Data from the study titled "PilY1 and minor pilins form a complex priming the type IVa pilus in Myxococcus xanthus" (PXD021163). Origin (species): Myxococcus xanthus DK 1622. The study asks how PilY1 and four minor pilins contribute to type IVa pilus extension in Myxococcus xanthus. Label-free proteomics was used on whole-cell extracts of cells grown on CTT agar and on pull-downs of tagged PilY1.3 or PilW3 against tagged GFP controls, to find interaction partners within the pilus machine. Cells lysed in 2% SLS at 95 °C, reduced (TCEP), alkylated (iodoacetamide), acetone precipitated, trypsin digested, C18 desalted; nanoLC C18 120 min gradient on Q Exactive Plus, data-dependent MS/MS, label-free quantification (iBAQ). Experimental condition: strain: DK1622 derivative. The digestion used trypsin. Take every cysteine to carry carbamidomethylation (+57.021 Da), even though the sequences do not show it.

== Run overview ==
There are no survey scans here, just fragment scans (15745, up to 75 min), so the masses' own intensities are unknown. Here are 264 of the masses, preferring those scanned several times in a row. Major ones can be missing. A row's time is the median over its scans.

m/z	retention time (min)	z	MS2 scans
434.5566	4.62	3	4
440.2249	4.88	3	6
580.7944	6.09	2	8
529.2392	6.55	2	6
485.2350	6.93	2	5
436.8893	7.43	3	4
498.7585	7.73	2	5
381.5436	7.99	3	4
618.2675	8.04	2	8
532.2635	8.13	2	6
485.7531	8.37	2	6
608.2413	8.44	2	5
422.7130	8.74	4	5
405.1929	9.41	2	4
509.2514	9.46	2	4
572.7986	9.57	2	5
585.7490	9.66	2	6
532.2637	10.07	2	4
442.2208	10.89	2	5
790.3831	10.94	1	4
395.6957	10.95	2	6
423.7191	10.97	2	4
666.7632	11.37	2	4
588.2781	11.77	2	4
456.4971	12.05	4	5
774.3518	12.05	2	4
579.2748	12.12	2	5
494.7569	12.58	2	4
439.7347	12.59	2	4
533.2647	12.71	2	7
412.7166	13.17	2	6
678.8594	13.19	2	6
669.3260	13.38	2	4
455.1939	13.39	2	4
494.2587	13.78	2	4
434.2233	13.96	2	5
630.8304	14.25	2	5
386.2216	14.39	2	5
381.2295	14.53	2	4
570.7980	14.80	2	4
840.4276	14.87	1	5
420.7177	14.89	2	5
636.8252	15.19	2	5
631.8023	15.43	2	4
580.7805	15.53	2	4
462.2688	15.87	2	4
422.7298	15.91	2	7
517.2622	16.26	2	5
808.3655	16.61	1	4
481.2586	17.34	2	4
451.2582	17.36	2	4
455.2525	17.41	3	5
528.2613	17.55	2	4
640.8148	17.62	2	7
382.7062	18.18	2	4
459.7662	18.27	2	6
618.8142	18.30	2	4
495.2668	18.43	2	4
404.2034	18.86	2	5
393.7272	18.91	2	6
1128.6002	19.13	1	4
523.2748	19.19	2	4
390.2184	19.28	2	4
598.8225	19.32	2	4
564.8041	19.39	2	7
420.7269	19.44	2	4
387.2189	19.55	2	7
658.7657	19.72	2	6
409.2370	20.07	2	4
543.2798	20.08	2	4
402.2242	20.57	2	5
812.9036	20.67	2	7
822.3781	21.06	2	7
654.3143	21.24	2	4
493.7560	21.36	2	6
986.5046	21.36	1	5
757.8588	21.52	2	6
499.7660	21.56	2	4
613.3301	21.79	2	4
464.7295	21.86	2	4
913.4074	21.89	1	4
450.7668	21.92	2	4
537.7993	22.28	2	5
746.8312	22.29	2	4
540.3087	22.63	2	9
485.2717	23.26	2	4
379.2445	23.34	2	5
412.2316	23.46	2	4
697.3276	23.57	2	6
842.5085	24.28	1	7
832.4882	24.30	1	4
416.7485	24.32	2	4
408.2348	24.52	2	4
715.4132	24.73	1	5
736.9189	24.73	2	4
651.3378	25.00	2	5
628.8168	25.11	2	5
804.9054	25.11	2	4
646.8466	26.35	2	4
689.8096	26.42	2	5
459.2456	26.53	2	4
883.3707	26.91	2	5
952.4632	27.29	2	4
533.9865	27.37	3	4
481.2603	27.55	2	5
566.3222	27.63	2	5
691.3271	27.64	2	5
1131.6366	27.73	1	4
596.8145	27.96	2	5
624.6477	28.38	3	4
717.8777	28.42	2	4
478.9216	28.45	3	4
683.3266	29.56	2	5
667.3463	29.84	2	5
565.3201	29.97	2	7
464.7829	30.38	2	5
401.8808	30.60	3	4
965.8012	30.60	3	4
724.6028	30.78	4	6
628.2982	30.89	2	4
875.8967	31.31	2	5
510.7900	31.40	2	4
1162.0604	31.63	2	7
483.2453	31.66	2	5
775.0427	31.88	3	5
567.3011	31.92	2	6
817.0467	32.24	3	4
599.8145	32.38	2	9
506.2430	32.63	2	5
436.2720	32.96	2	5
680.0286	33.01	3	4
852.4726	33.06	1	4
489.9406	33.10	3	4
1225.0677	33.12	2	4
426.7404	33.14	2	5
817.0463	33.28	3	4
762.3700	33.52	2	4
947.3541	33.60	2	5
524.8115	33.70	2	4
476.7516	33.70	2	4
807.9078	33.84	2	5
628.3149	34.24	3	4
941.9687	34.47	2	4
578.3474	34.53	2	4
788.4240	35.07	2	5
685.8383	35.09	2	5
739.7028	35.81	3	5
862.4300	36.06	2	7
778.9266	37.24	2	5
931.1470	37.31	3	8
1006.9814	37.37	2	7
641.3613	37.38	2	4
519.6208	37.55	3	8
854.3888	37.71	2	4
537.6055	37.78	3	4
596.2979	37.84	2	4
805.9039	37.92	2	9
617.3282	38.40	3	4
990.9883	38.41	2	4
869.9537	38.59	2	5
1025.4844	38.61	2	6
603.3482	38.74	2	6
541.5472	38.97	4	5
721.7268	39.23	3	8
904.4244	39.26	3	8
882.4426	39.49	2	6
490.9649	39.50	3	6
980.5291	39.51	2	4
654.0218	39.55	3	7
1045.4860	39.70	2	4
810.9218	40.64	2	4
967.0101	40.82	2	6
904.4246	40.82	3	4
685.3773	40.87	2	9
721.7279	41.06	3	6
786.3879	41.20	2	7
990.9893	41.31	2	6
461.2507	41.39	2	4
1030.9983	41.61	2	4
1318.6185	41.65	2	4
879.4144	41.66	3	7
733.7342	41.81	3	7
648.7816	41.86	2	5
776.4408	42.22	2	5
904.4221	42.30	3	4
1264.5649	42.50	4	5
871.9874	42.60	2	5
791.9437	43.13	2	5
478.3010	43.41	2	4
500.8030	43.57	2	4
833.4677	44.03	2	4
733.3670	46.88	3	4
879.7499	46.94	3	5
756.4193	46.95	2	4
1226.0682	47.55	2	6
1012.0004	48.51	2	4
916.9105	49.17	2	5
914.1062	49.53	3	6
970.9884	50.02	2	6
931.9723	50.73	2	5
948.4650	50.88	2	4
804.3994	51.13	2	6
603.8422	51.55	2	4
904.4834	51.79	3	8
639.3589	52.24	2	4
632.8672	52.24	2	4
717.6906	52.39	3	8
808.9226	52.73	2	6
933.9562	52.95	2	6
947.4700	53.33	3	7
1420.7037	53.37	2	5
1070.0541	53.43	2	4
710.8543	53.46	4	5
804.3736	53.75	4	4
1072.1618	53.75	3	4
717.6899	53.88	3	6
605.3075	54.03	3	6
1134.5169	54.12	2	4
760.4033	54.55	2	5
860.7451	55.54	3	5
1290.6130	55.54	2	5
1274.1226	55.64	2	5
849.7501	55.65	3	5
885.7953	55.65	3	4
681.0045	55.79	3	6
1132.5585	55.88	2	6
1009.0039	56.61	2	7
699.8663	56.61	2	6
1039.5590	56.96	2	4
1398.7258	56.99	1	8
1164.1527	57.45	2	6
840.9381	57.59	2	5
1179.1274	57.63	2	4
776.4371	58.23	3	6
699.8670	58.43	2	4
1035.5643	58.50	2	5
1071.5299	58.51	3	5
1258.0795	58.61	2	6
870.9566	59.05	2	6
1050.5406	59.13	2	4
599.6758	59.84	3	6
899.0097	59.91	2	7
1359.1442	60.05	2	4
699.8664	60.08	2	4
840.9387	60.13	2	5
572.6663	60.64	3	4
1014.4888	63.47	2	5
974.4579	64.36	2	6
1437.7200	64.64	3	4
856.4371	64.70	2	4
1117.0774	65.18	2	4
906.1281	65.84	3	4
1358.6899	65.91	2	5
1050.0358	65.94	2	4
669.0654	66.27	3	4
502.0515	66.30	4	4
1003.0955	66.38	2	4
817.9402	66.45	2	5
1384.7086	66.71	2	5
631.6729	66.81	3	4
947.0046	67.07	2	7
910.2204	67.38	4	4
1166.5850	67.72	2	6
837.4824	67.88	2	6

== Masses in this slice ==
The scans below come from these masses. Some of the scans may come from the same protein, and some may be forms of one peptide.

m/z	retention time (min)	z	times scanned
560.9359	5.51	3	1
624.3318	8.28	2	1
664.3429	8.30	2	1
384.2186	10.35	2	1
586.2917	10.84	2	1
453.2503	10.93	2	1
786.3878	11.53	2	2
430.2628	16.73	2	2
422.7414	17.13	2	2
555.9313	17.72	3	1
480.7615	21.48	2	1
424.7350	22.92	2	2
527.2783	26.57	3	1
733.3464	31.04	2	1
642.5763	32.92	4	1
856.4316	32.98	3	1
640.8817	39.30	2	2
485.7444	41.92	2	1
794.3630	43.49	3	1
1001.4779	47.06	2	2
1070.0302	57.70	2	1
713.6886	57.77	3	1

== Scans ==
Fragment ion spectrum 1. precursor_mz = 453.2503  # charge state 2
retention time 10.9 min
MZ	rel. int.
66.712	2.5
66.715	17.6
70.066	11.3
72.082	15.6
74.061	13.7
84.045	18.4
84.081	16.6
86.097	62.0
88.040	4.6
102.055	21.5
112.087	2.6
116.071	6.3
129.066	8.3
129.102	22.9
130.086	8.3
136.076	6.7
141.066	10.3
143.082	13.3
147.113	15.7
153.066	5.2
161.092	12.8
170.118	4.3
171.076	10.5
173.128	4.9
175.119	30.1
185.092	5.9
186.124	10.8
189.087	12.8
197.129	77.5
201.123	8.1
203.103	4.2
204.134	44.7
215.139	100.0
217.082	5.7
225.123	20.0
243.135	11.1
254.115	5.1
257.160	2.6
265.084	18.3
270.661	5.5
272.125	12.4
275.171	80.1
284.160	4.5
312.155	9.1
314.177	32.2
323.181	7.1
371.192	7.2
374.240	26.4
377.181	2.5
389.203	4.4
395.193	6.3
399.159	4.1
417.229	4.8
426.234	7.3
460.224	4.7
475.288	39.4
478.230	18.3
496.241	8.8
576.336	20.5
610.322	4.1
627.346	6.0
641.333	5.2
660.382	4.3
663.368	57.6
Suggested sequence: ELSTTVAGK
Estimated confidence: 0.99
Alternative assignments: -
Source protein: Lipoprotein (MXAN_6658, Q1CXU8)
Fragment ions: 72.082 [imm V]; 74.061 [imm T]; 84.045 [imm E-H2O]; 84.081 [imm K-NH3]; 86.097 [imm L/I]; 102.055 [a1]; 129.066 [internal AG]; 129.102 [y1-H2O]; 130.086 [y1-NH3]; 147.113 [y1]; 161.092 [internal ST-CO]; 171.076 [internal ST-H2O]; 173.128 [internal LS-CO]; 185.092 [internal TT-H2O]; 186.124 [y2-H2O]; 189.087 [internal ST]; 201.123 [internal LS]; 203.103 [internal TT]; 204.134 [y2]; 215.139 [a2]; 225.123 [b2-H2O]; 243.135 [b2]; 257.160 [y3-H2O]; 275.171 [y3]; 312.155 [b3-H2O]; 323.181 [y7-H2O 2+]; 374.240 [y4]; 389.203 [internal STTV]; 475.288 [y5]; 576.336 [y6]; 663.368 [y7]

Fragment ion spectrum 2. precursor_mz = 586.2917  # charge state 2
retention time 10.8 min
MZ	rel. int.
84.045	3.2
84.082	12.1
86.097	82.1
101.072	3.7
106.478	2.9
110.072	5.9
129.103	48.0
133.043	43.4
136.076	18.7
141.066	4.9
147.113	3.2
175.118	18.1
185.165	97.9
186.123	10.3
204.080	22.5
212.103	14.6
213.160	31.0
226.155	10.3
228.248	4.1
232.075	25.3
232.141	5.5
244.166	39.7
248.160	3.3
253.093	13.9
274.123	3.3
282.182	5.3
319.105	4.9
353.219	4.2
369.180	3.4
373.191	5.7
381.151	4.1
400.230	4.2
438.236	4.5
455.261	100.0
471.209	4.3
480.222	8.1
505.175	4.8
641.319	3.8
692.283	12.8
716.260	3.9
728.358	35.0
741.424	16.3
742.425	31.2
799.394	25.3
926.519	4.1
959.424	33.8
Suggested sequence: VICASADPNPK
Estimated confidence: 0.99
Alternative assignments: -
Source protein: Riboflavin biosynthesis protein RibD (ribD, Q1D347)
Fragment ions: 84.082 [imm K-NH3]; 86.097 [imm L/I]; 129.103 [y1-H2O]; 133.043 [imm C(cam)]; 147.113 [y1]; 185.165 [a2]; 204.080 [internal CA-CO]; 212.103 [internal PN]; 213.160 [b2]; 226.155 [y2-H2O]; 232.075 [internal CA]; 244.166 [y2]; 274.123 [internal IC]; 319.105 [internal CAS]; 373.191 [b3]; 438.236 [y4-NH3]; 455.261 [y4]; 471.209 [y9-H2O 2+]; 480.222 [y9 2+]; 728.358 [y7]; 799.394 [y8]; 959.424 [y9]

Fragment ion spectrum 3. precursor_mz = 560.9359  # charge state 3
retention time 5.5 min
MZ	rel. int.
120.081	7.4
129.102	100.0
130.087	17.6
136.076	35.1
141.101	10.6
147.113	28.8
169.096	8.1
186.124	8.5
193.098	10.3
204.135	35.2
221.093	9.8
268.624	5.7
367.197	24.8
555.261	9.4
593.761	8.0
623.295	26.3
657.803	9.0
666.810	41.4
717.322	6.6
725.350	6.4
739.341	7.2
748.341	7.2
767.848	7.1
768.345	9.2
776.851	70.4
Suggested sequence: NLREAFAFCDFYK
Estimated confidence: 0.40
Alternative assignments: FEGCFHGAGDPFLVK (0.05)
More than one peptide fits the precursor and some of the fragments.
Source protein: Transcriptional regulator (BHS09_11665, A0AAE6KRT0), if the peptide is right
Fragment ions, assuming the first: 120.081 [imm F]; 129.102 [y1-H2O]; 130.087 [y1-NH3]; 136.076 [imm Y]; 147.113 [y1]; 555.261 [b9 2+]; 767.848 [b12 2+]; 768.345 [b12 2+ 13C]

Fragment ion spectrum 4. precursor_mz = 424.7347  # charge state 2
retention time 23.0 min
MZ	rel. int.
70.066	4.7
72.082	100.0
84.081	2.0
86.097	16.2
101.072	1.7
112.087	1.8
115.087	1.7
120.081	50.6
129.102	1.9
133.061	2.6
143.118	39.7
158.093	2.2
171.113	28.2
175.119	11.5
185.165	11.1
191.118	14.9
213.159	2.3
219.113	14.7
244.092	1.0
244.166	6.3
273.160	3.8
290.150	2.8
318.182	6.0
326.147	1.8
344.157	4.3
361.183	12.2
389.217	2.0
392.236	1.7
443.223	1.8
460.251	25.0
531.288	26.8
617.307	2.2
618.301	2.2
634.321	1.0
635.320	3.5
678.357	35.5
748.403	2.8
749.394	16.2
Suggested sequence: VAFAVGER
Estimated confidence: 0.99
Alternative assignments: -
Source protein: Lipoprotein (MXAN_6658, Q1CXU8)
Fragment ions: 72.082 [imm V]; 112.087 [imm R-NH3]; 120.081 [imm F]; 143.118 [a2]; 158.093 [y1-NH3]; 171.113 [b2]; 175.119 [y1]; 191.118 [internal AF-CO]; 219.113 [internal AF]; 290.150 [internal AFA]; 318.182 [b3]; 344.157 [y3-NH3]; 361.183 [y3]; 389.217 [b4]; 443.223 [y4-NH3]; 460.251 [y4]; 531.288 [y5]; 678.357 [y6]; 749.394 [y7]

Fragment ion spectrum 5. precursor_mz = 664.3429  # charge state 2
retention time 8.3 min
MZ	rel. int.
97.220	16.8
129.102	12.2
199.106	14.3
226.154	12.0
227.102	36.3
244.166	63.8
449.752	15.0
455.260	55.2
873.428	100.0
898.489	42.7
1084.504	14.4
Suggested sequence: RVICASADPNPK
Estimated confidence: 0.60
Alternative assignments: -
Source protein: Riboflavin biosynthesis protein RibD (ribD, Q1D347), if the peptide is right
Fragment ions: 129.102 [y1-H2O]; 226.154 [y2-H2O]; 244.166 [y2]; 455.260 [y4]; 873.428 [b8]; 1084.504 [b10]

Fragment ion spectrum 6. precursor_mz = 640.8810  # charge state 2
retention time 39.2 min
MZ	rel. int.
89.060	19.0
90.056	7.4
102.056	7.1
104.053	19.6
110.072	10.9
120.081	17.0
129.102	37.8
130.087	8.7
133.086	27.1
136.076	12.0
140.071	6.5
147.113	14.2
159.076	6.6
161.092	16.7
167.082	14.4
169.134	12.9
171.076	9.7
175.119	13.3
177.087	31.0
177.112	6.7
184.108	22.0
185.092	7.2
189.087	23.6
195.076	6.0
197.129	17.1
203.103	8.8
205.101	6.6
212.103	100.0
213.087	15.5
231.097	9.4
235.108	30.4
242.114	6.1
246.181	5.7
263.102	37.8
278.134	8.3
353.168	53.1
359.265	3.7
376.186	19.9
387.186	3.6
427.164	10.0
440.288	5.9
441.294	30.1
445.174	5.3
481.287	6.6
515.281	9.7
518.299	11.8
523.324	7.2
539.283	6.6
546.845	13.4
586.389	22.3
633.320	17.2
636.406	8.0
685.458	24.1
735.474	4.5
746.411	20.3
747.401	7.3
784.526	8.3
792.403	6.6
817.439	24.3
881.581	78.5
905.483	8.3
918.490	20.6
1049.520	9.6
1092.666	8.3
Suggested sequence: TSPNPVVGAVLVK
Estimated confidence: 0.99
Alternative assignments: -
Source protein: Riboflavin biosynthesis protein RibD (ribD, Q1D347)
Fragment ions: 129.102 [y1-H2O]; 130.087 [y1-NH3]; 147.113 [y1]; 161.092 [a2]; 171.076 [b2-H2O]; 189.087 [b2]; 246.181 [y2]; 359.265 [y3]; 441.294 [y9 2+]; 523.324 [internal PVVGAV]; 546.845 [y11 2+]; 586.389 [y6]; 685.458 [y7]; 784.526 [y8]; 881.581 [y9]; 905.483 [b10-NH3]; 1092.666 [y11]

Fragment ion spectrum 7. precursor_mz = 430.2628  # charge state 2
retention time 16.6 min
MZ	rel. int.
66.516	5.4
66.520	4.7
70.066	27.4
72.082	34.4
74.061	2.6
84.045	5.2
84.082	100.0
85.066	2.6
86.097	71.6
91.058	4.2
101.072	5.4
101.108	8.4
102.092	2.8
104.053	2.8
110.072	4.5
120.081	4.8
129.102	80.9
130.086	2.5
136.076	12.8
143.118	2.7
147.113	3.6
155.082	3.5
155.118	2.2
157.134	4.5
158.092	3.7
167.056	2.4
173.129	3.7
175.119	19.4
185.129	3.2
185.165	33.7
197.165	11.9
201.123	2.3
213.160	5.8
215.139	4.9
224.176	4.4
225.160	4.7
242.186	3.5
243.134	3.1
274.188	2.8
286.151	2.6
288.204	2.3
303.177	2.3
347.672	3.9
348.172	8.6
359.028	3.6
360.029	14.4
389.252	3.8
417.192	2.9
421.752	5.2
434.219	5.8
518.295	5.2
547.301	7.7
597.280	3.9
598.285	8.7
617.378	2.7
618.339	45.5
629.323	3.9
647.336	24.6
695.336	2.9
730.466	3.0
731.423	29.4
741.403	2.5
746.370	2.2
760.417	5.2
Suggested sequence: KLALMQR
Estimated confidence: 0.99
Alternative assignments: -
Source protein: cytochrome-c oxidase (ccoNO, Q1D0Z3)
Fragment ions: 84.045 [imm Q-NH3]; 84.082 [imm K-NH3]; 86.097 [imm L/I]; 101.072 [imm Q]; 101.108 [a1]; 104.053 [imm M]; 158.092 [y1-NH3]; 175.119 [y1]; 224.176 [b2-H2O]; 225.160 [b2-NH3]; 242.186 [b2]; 286.151 [y2-NH3]; 303.177 [y2]; 417.192 [y3-NH3]; 421.752 [parent-NH3 2+]; 434.219 [y3]; 547.301 [y4]; 618.339 [y5]; 731.423 [y6]

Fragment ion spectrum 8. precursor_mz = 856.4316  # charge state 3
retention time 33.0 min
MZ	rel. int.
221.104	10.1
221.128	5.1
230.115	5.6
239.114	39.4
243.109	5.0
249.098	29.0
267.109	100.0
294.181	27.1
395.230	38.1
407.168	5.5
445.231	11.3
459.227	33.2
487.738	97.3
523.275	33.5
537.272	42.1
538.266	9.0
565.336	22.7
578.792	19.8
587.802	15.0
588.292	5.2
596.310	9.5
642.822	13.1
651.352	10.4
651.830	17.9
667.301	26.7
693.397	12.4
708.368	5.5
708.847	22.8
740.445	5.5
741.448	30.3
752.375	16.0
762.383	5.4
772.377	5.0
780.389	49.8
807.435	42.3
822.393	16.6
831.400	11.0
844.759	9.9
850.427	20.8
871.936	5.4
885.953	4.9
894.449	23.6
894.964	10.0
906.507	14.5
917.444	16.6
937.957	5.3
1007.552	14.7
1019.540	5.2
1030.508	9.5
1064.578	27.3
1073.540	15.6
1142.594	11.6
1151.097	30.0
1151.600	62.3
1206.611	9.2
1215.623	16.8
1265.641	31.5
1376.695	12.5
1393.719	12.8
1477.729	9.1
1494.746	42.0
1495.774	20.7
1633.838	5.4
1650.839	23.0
Suggested sequence: HEGTLELHGVTQNSGTVNQGLTFK
Estimated confidence: 0.99
Alternative assignments: -
Source protein: Lipoprotein (MXAN_6658, Q1CXU8)
Fragment ions: 230.115 [internal TQ]; 239.114 [a2]; 243.109 [internal QN]; 249.098 [b2-H2O]; 267.109 [b2]; 294.181 [y2]; 395.230 [y3]; 407.168 [b4-H2O]; 459.227 [b8 2+]; 487.738 [b9 2+]; 537.272 [b10 2+]; 538.266 [b5]; 565.336 [y5]; 578.792 [b11-H2O 2+]; 587.802 [b11 2+]; 642.822 [b12-H2O 2+]; 651.830 [b12 2+]; 667.301 [b6]; 693.397 [y6]; 708.847 [b13 2+]; 752.375 [b14 2+]; 762.383 [b7-H2O]; 780.389 [b7]; 807.435 [y7]; 822.393 [b16-H2O 2+]; 831.400 [b16 2+]; 850.427 [parent-H2O 3+]; 871.936 [b17-H2O 2+]; 885.953 [y17-NH3 2+]; 894.449 [y17 2+]; 906.507 [y8]; 917.444 [b8]; 937.957 [b18 2+]; 1007.552 [y9]; 1030.508 [b20 2+]; 1064.578 [y10]; 1073.540 [b10]; 1142.594 [y22-NH3 2+]; 1151.097 [y22 2+]; 1151.600 [y11]; 1206.611 [y23-H2O 2+]; 1215.623 [y23 2+]; 1265.641 [y12]; 1376.695 [y13-NH3]; 1393.719 [y13]; 1477.729 [y14-NH3]; 1494.746 [y14]; 1633.838 [y16-NH3]; 1650.839 [y16]

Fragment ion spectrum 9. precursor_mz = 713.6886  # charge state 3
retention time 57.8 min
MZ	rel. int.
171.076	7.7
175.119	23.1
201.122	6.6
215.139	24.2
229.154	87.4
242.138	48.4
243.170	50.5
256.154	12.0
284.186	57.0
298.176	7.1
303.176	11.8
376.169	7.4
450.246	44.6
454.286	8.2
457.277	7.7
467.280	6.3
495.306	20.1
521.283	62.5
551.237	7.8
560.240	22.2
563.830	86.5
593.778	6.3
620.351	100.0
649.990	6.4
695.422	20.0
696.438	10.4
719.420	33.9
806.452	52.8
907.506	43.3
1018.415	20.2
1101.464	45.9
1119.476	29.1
Suggested sequence: MPFPNTNSETLTSVVAFGAR
Estimated confidence: 0.99
Alternative assignments: -
Source protein: Lipoprotein (MXAN_6658, Q1CXU8)
Fragment ions: 175.119 [y1]; 215.139 [internal TL]; 303.176 [y3]; 376.169 [b3]; 450.246 [y4]; 521.283 [y5]; 620.351 [y6]; 719.420 [y7]; 806.452 [y8]; 907.506 [y9]; 1101.464 [b10-H2O]; 1119.476 [b10]

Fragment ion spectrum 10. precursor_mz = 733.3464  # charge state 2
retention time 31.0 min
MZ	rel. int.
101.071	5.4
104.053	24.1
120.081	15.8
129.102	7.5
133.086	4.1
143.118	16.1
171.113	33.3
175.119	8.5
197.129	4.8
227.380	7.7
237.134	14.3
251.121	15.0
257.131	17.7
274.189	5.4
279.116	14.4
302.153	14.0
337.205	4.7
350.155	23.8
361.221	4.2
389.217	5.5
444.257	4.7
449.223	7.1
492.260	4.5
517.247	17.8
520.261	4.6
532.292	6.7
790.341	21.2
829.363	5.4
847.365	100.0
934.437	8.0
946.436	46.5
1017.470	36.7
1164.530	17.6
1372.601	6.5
Suggested sequence: AVMFAVGGTDNGGNR
Estimated confidence: 0.99
Alternative assignments: -
Source protein: Lipoprotein (MXAN_6658, Q1CXU8)
Fragment ions: 104.053 [imm M]; 120.081 [imm F]; 143.118 [a2]; 171.113 [b2]; 175.119 [y1]; 251.121 [internal MF-CO]; 279.116 [internal MF]; 302.153 [b3]; 350.155 [internal MFA]; 449.223 [b4]; 492.260 [a5]; 517.247 [y5]; 520.261 [b5]; 790.341 [y8]; 829.363 [y9-H2O]; 847.365 [y9]; 946.436 [y10]; 1017.470 [y11]; 1164.530 [y12]

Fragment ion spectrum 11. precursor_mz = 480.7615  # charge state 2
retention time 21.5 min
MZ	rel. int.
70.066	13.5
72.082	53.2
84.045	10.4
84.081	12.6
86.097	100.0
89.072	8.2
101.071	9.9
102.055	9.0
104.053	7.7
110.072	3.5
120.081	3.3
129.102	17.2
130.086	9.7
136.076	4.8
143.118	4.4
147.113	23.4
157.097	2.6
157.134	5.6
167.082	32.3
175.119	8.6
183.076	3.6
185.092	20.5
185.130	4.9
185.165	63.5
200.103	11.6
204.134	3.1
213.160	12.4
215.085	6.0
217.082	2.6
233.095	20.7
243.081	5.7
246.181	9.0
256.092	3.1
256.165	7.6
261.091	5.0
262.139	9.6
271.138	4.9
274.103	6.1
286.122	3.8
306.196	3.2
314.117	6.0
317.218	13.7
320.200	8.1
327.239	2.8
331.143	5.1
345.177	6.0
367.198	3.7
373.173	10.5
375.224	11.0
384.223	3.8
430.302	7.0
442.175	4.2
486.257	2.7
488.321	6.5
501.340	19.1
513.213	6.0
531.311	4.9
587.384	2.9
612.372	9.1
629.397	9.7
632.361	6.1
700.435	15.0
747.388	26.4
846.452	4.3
Suggested sequence: EMAQALAVK
Estimated confidence: 0.99
Alternative assignments: -
Source protein: Riboflavin biosynthesis protein RibD (ribD, Q1D347)
Fragment ions: 72.082 [imm V]; 84.045 [imm E-H2O]; 84.081 [imm K-NH3]; 86.097 [imm L/I]; 101.071 [imm Q]; 102.055 [a1]; 104.053 [imm M]; 129.102 [y1-H2O]; 130.086 [y1-NH3]; 147.113 [y1]; 157.134 [internal AL-CO]; 185.130 [internal AL]; 200.103 [internal AQ]; 233.095 [a2]; 243.081 [b2-H2O]; 246.181 [y2]; 256.165 [internal ALA]; 261.091 [b2]; 271.138 [internal AQA]; 314.117 [b3-H2O]; 317.218 [y3]; 331.143 [internal MAQ]; 384.223 [internal AQAL]; 430.302 [y4]; 442.175 [b4-H2O]; 501.340 [y5]; 513.213 [b5-H2O]; 612.372 [y6-NH3]; 629.397 [y6]; 700.435 [y7]

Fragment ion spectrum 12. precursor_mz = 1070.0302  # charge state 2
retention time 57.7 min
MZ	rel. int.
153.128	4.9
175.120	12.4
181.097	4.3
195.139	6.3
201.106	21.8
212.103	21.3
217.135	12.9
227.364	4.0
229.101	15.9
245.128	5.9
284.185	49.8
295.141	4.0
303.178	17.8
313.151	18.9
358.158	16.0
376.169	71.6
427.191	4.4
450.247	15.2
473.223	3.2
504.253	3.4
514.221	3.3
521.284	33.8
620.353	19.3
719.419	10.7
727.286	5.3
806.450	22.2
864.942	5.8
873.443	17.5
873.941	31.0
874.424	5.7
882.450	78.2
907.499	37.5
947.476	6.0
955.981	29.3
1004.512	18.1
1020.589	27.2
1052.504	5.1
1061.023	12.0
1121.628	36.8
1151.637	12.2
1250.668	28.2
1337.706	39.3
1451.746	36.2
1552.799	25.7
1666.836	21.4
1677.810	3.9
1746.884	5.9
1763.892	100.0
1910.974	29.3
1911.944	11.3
Same neutral mass as scan 9, at another charge and at about the same time. Recurring here: scan 9's y1, y3, y4, y5, y6, y7, y8 and y9.
Suggested sequence: MPFPNTNSETLTSVVAFGAR
Estimated confidence: 0.99
Alternative assignments: -
Source protein: Lipoprotein (MXAN_6658, Q1CXU8)
Fragment ions: 175.120 [y1]; 201.106 [a2]; 212.103 [internal PN]; 217.135 [internal PF-CO]; 229.101 [b2]; 245.128 [internal PF]; 295.141 [internal PNT-H2O]; 303.178 [y3]; 313.151 [internal PNT]; 358.158 [b3-H2O]; 376.169 [b3]; 427.191 [internal PNTN]; 450.247 [y4]; 473.223 [b4]; 504.253 [y5-NH3]; 521.284 [y5]; 620.353 [y6]; 719.419 [y7]; 806.450 [y8]; 873.443 [y17-H2O 2+]; 873.941 [y17-NH3 2+]; 882.450 [y17 2+]; 907.499 [y9]; 947.476 [y18-NH3 2+]; 955.981 [y18 2+]; 1004.512 [y19 2+]; 1020.589 [y10]; 1061.023 [parent-H2O 2+]; 1121.628 [y11]; 1250.668 [y12]; 1337.706 [y13]; 1451.746 [y14]; 1552.799 [y15]; 1666.836 [y16]; 1746.884 [y17-NH3]; 1763.892 [y17]; 1910.974 [y18]

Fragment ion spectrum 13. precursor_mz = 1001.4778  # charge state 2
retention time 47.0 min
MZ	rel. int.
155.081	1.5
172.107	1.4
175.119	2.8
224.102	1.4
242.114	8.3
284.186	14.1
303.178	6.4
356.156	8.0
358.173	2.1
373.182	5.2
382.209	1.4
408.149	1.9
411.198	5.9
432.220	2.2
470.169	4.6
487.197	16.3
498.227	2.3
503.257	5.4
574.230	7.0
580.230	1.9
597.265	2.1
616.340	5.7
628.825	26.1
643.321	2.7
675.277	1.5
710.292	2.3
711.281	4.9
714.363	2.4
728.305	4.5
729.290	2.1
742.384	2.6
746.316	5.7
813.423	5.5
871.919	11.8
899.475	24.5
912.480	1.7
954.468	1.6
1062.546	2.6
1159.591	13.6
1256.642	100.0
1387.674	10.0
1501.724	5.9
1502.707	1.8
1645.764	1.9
Suggested sequence: ATSPGSNMPPYPWLAEQR
Estimated confidence: 0.99
Alternative assignments: -
Source protein: cytochrome-c oxidase (ccoNO, Q1D0Z3)
Fragment ions: 155.081 [b2-H2O]; 175.119 [y1]; 242.114 [b3-H2O]; 303.178 [y2]; 356.156 [internal PGSN]; 358.173 [internal PPY]; 432.220 [y3]; 487.197 [internal PGSNM]; 503.257 [y4]; 597.265 [b7-H2O]; 616.340 [y5]; 628.825 [y10 2+]; 728.305 [b8-H2O]; 729.290 [b8-NH3]; 746.316 [b8]; 871.919 [y15 2+]; 899.475 [y7]; 1159.591 [y9]; 1256.642 [y10]; 1387.674 [y11]; 1501.724 [y12]; 1645.764 [y14]

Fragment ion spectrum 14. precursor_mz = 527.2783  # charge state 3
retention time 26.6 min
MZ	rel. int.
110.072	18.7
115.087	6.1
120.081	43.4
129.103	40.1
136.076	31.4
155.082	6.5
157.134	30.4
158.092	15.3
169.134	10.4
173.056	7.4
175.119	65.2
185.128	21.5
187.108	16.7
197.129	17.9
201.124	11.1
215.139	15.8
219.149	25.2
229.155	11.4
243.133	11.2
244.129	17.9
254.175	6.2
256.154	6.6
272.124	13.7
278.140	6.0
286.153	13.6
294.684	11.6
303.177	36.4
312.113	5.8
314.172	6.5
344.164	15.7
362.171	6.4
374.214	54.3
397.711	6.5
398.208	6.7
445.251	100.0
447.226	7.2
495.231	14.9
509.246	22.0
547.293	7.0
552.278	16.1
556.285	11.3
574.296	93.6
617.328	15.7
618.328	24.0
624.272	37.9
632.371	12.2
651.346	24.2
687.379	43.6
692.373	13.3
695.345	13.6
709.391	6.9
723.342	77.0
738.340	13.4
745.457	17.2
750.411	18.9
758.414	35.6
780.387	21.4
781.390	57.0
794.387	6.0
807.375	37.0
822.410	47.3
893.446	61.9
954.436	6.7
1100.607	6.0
Suggested sequence: AGSAHAEVVALEAAGAR
Estimated confidence: 0.99
Alternative assignments: -
Source protein: Riboflavin biosynthesis protein RibD (ribD, Q1D347)
Fragment ions: 110.072 [imm H]; 157.134 [internal AL-CO]; 158.092 [y1-NH3]; 175.119 [y1]; 185.128 [internal AL]; 215.139 [internal LE-CO]; 243.133 [internal LE]; 272.124 [internal EAA]; 286.153 [y3-NH3]; 303.177 [y3]; 314.172 [internal ALE]; 362.171 [b8 2+]; 374.214 [y4]; 445.251 [y5]; 447.226 [b10 2+]; 495.231 [b6]; 556.285 [y6-H2O]; 574.296 [y6]; 624.272 [b7]; 687.379 [y7]; 695.345 [a8]; 723.342 [b8]; 758.414 [y8]; 822.410 [b9]; 893.446 [b10]

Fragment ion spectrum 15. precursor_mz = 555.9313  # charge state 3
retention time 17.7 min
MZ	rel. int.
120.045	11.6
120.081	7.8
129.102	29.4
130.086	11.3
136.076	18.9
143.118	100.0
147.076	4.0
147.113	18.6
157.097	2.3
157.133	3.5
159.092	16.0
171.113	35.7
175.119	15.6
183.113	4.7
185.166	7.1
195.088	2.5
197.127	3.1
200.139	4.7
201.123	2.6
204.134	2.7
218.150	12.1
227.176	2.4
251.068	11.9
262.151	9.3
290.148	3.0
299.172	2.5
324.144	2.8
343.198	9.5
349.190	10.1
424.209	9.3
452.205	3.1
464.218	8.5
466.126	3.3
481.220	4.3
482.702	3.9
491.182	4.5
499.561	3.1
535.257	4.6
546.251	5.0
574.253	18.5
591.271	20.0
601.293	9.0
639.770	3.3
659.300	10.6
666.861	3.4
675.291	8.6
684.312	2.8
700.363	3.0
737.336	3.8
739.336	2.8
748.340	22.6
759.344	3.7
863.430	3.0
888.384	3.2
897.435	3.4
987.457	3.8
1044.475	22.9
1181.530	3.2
Suggested sequence: AVAGWHGVESHADMAK
Estimated confidence: 0.99
Alternative assignments: -
Source protein: Thioredoxin family protein (MXAN_3703, Q1D634)
Fragment ions: 129.102 [y1-H2O]; 130.086 [y1-NH3]; 143.118 [a2]; 147.113 [y1]; 157.097 [internal GV]; 159.092 [imm W]; 171.113 [b2]; 195.088 [internal HG]; 200.139 [y2-H2O]; 201.123 [y2-NH3]; 218.150 [y2]; 299.172 [b4]; 324.144 [internal WH]; 349.190 [y3]; 452.205 [internal AGWH]; 464.218 [y4]; 535.257 [y5]; 591.271 [y11 2+]; 659.300 [b13 2+]; 684.312 [y12 2+]; 739.336 [y14-H2O 2+]; 748.340 [y14 2+]; 759.344 [y7]; 888.384 [y8]; 987.457 [y9]; 1044.475 [y10]; 1181.530 [y11]

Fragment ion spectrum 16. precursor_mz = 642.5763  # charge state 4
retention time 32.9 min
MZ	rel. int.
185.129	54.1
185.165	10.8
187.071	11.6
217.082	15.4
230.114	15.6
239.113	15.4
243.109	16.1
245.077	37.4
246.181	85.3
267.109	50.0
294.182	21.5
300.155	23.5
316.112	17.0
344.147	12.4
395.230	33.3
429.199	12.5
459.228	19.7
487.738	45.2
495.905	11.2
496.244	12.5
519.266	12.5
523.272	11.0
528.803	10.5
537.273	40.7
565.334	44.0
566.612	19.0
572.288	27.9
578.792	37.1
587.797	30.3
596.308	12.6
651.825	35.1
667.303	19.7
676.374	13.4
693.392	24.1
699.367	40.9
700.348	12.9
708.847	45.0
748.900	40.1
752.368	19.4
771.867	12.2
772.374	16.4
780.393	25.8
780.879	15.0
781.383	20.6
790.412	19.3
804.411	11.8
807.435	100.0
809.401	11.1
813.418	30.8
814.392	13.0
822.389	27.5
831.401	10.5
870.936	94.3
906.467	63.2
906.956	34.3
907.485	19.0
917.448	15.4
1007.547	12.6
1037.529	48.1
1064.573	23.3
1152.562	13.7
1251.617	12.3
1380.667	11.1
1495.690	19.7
Same neutral mass as scan 8, at another charge and at about the same time. The peaks in common include that scan's b16 2+, y2, y3, y5, y6, y7, y9 and y10.
Suggested sequence: HEGTLELHGVTQNSGTVNQGLTFK
Estimated confidence: 0.99
Alternative assignments: -
Source protein: Lipoprotein (MXAN_6658, Q1CXU8)
Fragment ions: 187.071 [internal EG]; 230.114 [internal TQ]; 239.113 [a2]; 243.109 [internal QN]; 267.109 [b2]; 294.182 [y2]; 395.230 [y3]; 459.228 [b8 2+]; 487.738 [b9 2+]; 537.273 [b10 2+]; 565.334 [y5]; 578.792 [b11-H2O 2+]; 587.797 [b11 2+]; 651.825 [b12 2+]; 667.303 [b6]; 693.392 [y6]; 708.847 [b13 2+]; 752.368 [b14 2+]; 771.867 [b15-H2O 2+]; 772.374 [b15-H2O 2+ 13C]; 780.393 [b7]; 780.879 [b15 2+]; 781.383 [b15 2+ 13C]; 790.412 [y7-NH3]; 807.435 [y7]; 822.389 [b16-H2O 2+]; 831.401 [b16 2+]; 917.448 [b8]; 1007.547 [y9]; 1064.573 [y10]

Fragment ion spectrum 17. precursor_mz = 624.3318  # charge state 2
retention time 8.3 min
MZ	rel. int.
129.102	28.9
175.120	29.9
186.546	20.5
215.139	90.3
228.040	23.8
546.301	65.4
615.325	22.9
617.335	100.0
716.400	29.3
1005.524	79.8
Compared with scan 1, the neutral mass is about 342.16 Da heavier. Shifted by that mass: scan 1's y2 to 546.301 (y5 here), y3 to 617.335 (y6 here), y4 to 716.400 (y7 here), y7 to 1005.524 (y10 here).
Suggested sequence: ELSTTVAGKGER
Estimated confidence: 0.90
Alternative assignments: -
Source protein: Lipoprotein (MXAN_6658, Q1CXU8)
Fragment ions: 175.120 [y1]; 215.139 [a2]; 546.301 [y5]; 615.325 [parent-H2O 2+]; 617.335 [y6]; 716.400 [y7]; 1005.524 [y10]

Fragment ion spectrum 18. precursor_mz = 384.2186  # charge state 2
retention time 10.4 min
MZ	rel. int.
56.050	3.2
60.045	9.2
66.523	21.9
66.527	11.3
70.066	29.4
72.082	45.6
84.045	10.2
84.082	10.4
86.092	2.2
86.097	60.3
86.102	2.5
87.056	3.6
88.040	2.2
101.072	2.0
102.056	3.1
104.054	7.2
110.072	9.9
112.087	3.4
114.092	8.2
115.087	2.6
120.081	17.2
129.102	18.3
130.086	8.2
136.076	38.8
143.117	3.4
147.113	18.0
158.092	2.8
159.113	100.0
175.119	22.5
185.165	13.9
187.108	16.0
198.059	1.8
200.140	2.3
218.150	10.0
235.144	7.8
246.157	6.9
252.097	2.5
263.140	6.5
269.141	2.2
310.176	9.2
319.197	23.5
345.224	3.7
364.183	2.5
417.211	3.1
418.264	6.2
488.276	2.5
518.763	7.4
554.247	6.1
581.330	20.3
Suggested sequence: SVYVTAK
Estimated confidence: 0.99
Alternative assignments: -
Source protein: Lipoprotein (MXAN_6658, Q1CXU8)
Fragment ions: 60.045 [a1]; 72.082 [imm V]; 84.082 [imm K-NH3]; 129.102 [y1-H2O]; 130.086 [y1-NH3]; 136.076 [imm Y]; 147.113 [y1]; 159.113 [a2]; 187.108 [b2]; 200.140 [y2-H2O]; 218.150 [y2]; 235.144 [internal VY-CO]; 263.140 [internal VY]; 319.197 [y3]; 418.264 [y4]; 581.330 [y5]

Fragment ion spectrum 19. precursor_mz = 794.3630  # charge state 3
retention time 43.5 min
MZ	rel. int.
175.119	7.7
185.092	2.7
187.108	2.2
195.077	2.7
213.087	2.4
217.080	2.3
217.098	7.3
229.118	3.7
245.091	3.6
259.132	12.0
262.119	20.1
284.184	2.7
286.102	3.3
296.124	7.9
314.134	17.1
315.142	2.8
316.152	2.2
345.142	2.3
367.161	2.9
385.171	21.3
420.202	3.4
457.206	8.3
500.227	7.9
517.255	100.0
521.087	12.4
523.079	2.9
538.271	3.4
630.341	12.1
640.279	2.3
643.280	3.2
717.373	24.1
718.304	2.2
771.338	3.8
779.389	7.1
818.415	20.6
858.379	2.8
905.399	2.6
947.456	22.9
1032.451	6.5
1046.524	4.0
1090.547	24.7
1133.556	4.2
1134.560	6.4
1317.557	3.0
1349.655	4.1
Suggested sequence: FNPSSGQWQSESVETSIPGMGR
Estimated confidence: 0.99
Alternative assignments: -
Source protein: Lipoprotein (MXAN_6658, Q1CXU8)
Fragment ions: 175.119 [y1]; 185.092 [internal PS]; 187.108 [internal SV]; 217.080 [internal SE]; 229.118 [internal VE]; 245.091 [b2-NH3]; 259.132 [y5 2+]; 262.119 [b2]; 316.152 [internal ESV]; 345.142 [internal QSE]; 420.202 [y4]; 457.206 [internal PSSGQ]; 500.227 [y5-NH3]; 517.255 [y5]; 630.341 [y6]; 643.280 [internal PSSGQW]; 717.373 [y7]; 718.304 [b7]; 818.415 [y8]; 947.456 [y9]; 1032.451 [b9]; 1046.524 [y10]; 1133.556 [y11]; 1317.557 [b12-H2O]; 1349.655 [y13]

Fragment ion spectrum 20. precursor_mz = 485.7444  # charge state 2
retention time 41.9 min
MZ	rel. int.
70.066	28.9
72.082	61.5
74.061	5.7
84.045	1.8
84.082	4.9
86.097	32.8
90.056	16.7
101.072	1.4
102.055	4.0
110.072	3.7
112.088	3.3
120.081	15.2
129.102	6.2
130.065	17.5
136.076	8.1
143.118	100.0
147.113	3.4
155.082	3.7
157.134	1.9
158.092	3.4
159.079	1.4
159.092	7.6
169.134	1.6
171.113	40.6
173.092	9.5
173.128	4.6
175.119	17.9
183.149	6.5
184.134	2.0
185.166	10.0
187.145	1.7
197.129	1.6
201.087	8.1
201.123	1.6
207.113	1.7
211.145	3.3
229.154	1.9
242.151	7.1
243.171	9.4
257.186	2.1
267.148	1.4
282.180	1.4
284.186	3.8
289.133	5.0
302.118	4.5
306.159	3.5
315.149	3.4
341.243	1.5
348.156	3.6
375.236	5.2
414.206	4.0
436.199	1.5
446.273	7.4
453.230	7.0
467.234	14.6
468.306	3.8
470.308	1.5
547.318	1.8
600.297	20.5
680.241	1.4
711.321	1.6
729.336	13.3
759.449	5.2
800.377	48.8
Suggested sequence: AVAEFFMR
Estimated confidence: 0.99
Alternative assignments: -
Source protein: Riboflavin biosynthesis protein RibD (ribD, Q1D347)
Fragment ions: 72.082 [imm V]; 84.045 [imm E-H2O]; 102.055 [imm E]; 112.088 [imm R-NH3]; 120.081 [imm F]; 143.118 [a2]; 158.092 [y1-NH3]; 171.113 [b2]; 173.092 [internal AE-CO]; 175.119 [y1]; 201.087 [internal AE]; 242.151 [b3]; 289.133 [y2-NH3]; 306.159 [y2]; 348.156 [internal AEF]; 436.199 [y3-NH3]; 453.230 [y3]; 600.297 [y4]; 711.321 [y5-H2O]; 729.336 [y5]; 800.377 [y6]

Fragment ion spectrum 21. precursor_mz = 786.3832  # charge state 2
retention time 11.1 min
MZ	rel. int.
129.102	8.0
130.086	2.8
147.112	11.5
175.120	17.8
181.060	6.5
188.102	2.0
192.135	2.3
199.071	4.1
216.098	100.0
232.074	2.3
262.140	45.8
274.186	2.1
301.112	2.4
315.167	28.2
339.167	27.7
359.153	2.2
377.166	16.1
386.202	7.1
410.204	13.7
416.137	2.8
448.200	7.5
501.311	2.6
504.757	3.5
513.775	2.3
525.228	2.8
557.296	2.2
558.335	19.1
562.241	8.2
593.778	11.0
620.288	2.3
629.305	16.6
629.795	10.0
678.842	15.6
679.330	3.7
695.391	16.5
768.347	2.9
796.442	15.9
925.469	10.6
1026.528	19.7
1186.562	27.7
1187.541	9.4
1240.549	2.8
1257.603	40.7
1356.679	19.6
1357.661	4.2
Suggested sequence: SQVACTETHGNLVR
Estimated confidence: 0.99
Alternative assignments: -
Source protein: Lipoprotein (MXAN_6658, Q1CXU8)
Fragment ions: 175.120 [y1]; 188.102 [a2]; 199.071 [b2-NH3]; 216.098 [b2]; 232.074 [internal AC]; 274.186 [y2]; 315.167 [b3]; 386.202 [b4]; 501.311 [y4]; 504.757 [y9-H2O 2+]; 513.775 [y9 2+]; 558.335 [y5]; 593.778 [y10 2+]; 620.288 [y11-H2O 2+]; 629.305 [y11 2+]; 678.842 [y12 2+]; 695.391 [y6]; 796.442 [y7]; 925.469 [y8]; 1026.528 [y9]; 1186.562 [y10]; 1257.603 [y11]; 1356.679 [y12]

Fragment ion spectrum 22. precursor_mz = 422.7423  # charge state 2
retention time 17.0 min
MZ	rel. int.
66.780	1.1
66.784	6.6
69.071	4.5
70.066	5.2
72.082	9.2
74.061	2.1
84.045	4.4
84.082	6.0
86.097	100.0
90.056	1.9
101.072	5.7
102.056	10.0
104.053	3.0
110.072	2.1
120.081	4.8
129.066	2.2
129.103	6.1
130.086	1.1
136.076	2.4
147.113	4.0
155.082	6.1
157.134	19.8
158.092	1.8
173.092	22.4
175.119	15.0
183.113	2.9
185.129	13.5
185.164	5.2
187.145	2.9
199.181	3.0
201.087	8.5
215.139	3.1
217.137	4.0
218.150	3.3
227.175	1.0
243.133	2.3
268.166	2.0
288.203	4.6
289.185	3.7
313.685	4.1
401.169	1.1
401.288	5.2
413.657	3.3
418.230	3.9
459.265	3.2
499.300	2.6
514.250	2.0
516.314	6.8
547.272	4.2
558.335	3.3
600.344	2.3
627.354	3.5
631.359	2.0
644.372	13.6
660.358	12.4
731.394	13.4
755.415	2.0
Suggested sequence: IALEEAAK
Estimated confidence: 0.99
Alternative assignments: -
Source protein: Riboflavin biosynthesis protein RibD (ribD, Q1D347)
Fragment ions: 84.045 [imm E-H2O]; 84.082 [imm K-NH3]; 86.097 [imm L/I]; 102.056 [imm E]; 129.103 [y1-H2O]; 130.086 [y1-NH3]; 147.113 [y1]; 157.134 [a2]; 173.092 [internal EA-CO]; 185.129 [b2]; 201.087 [internal EA]; 215.139 [internal LE-CO]; 218.150 [y2]; 243.133 [internal LE]; 289.185 [y3]; 401.169 [internal EEAA]; 418.230 [y4]; 547.272 [y5]; 660.358 [y6]; 731.394 [y7]

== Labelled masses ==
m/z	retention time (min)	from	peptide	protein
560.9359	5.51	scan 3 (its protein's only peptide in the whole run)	NLREAFAFCDFYK (only a guess)	Transcriptional regulator (A0AAE6KRT0), if the peptide is right (rests on one peptide)
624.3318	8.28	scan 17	ELSTTVAGKGER	Lipoprotein (Q1CXU8)
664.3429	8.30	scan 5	RVICASADPNPK (uncertain)	ribD, if the peptide is right
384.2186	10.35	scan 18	SVYVTAK	Lipoprotein (Q1CXU8)
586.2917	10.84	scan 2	VICASADPNPK	ribD
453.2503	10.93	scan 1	ELSTTVAGK	Lipoprotein (Q1CXU8)
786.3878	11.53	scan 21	SQVACTETHGNLVR	Lipoprotein (Q1CXU8)
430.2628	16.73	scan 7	KLALMQR	ccoNO
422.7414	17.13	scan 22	IALEEAAK	ribD
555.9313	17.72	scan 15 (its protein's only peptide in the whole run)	AVAGWHGVESHADMAK	Thioredoxin family protein (Q1D634) (rests on one peptide)
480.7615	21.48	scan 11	EMAQALAVK	ribD
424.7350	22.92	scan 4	VAFAVGER	Lipoprotein (Q1CXU8)
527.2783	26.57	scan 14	AGSAHAEVVALEAAGAR	ribD
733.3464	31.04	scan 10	AVMFAVGGTDNGGNR	Lipoprotein (Q1CXU8)
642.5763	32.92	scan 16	HEGTLELHGVTQNSGTVNQGLTFK	Lipoprotein (Q1CXU8)
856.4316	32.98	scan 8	HEGTLELHGVTQNSGTVNQGLTFK	Lipoprotein (Q1CXU8)
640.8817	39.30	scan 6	TSPNPVVGAVLVK	ribD
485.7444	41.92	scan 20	AVAEFFMR	ribD
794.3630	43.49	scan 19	FNPSSGQWQSESVETSIPGMGR	Lipoprotein (Q1CXU8)
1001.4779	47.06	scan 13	ATSPGSNMPPYPWLAEQR	ccoNO
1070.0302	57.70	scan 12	MPFPNTNSETLTSVVAFGAR	Lipoprotein (Q1CXU8)
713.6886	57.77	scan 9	MPFPNTNSETLTSVVAFGAR	Lipoprotein (Q1CXU8)

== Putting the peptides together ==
- Scans 1, 4, 8, 9, 10, 12, 16, 17, 18, 19 and 21: 9 peptides of Lipoprotein (MXAN_6658, Q1CXU8). These scans cover residues 51-62, 461-474, 484-507, 536-550, 556-577, 588-595 and 613-639 of its 687 residues.
- Scans 2, 6, 11, 14, 20 and 22: 6 peptides of Riboflavin biosynthesis protein RibD (ribD, Q1D347). These scans cover residues 26-41, 46-58, 71-87, 121-131 and 362-370 of its 387 residues. Scan 5 may belong here too.
- Scans 7 and 13: 2 peptides of cytochrome-c oxidase (ccoNO, Q1D0Z3). These scans cover residues 678-695 and 704-710 of its 793 residues.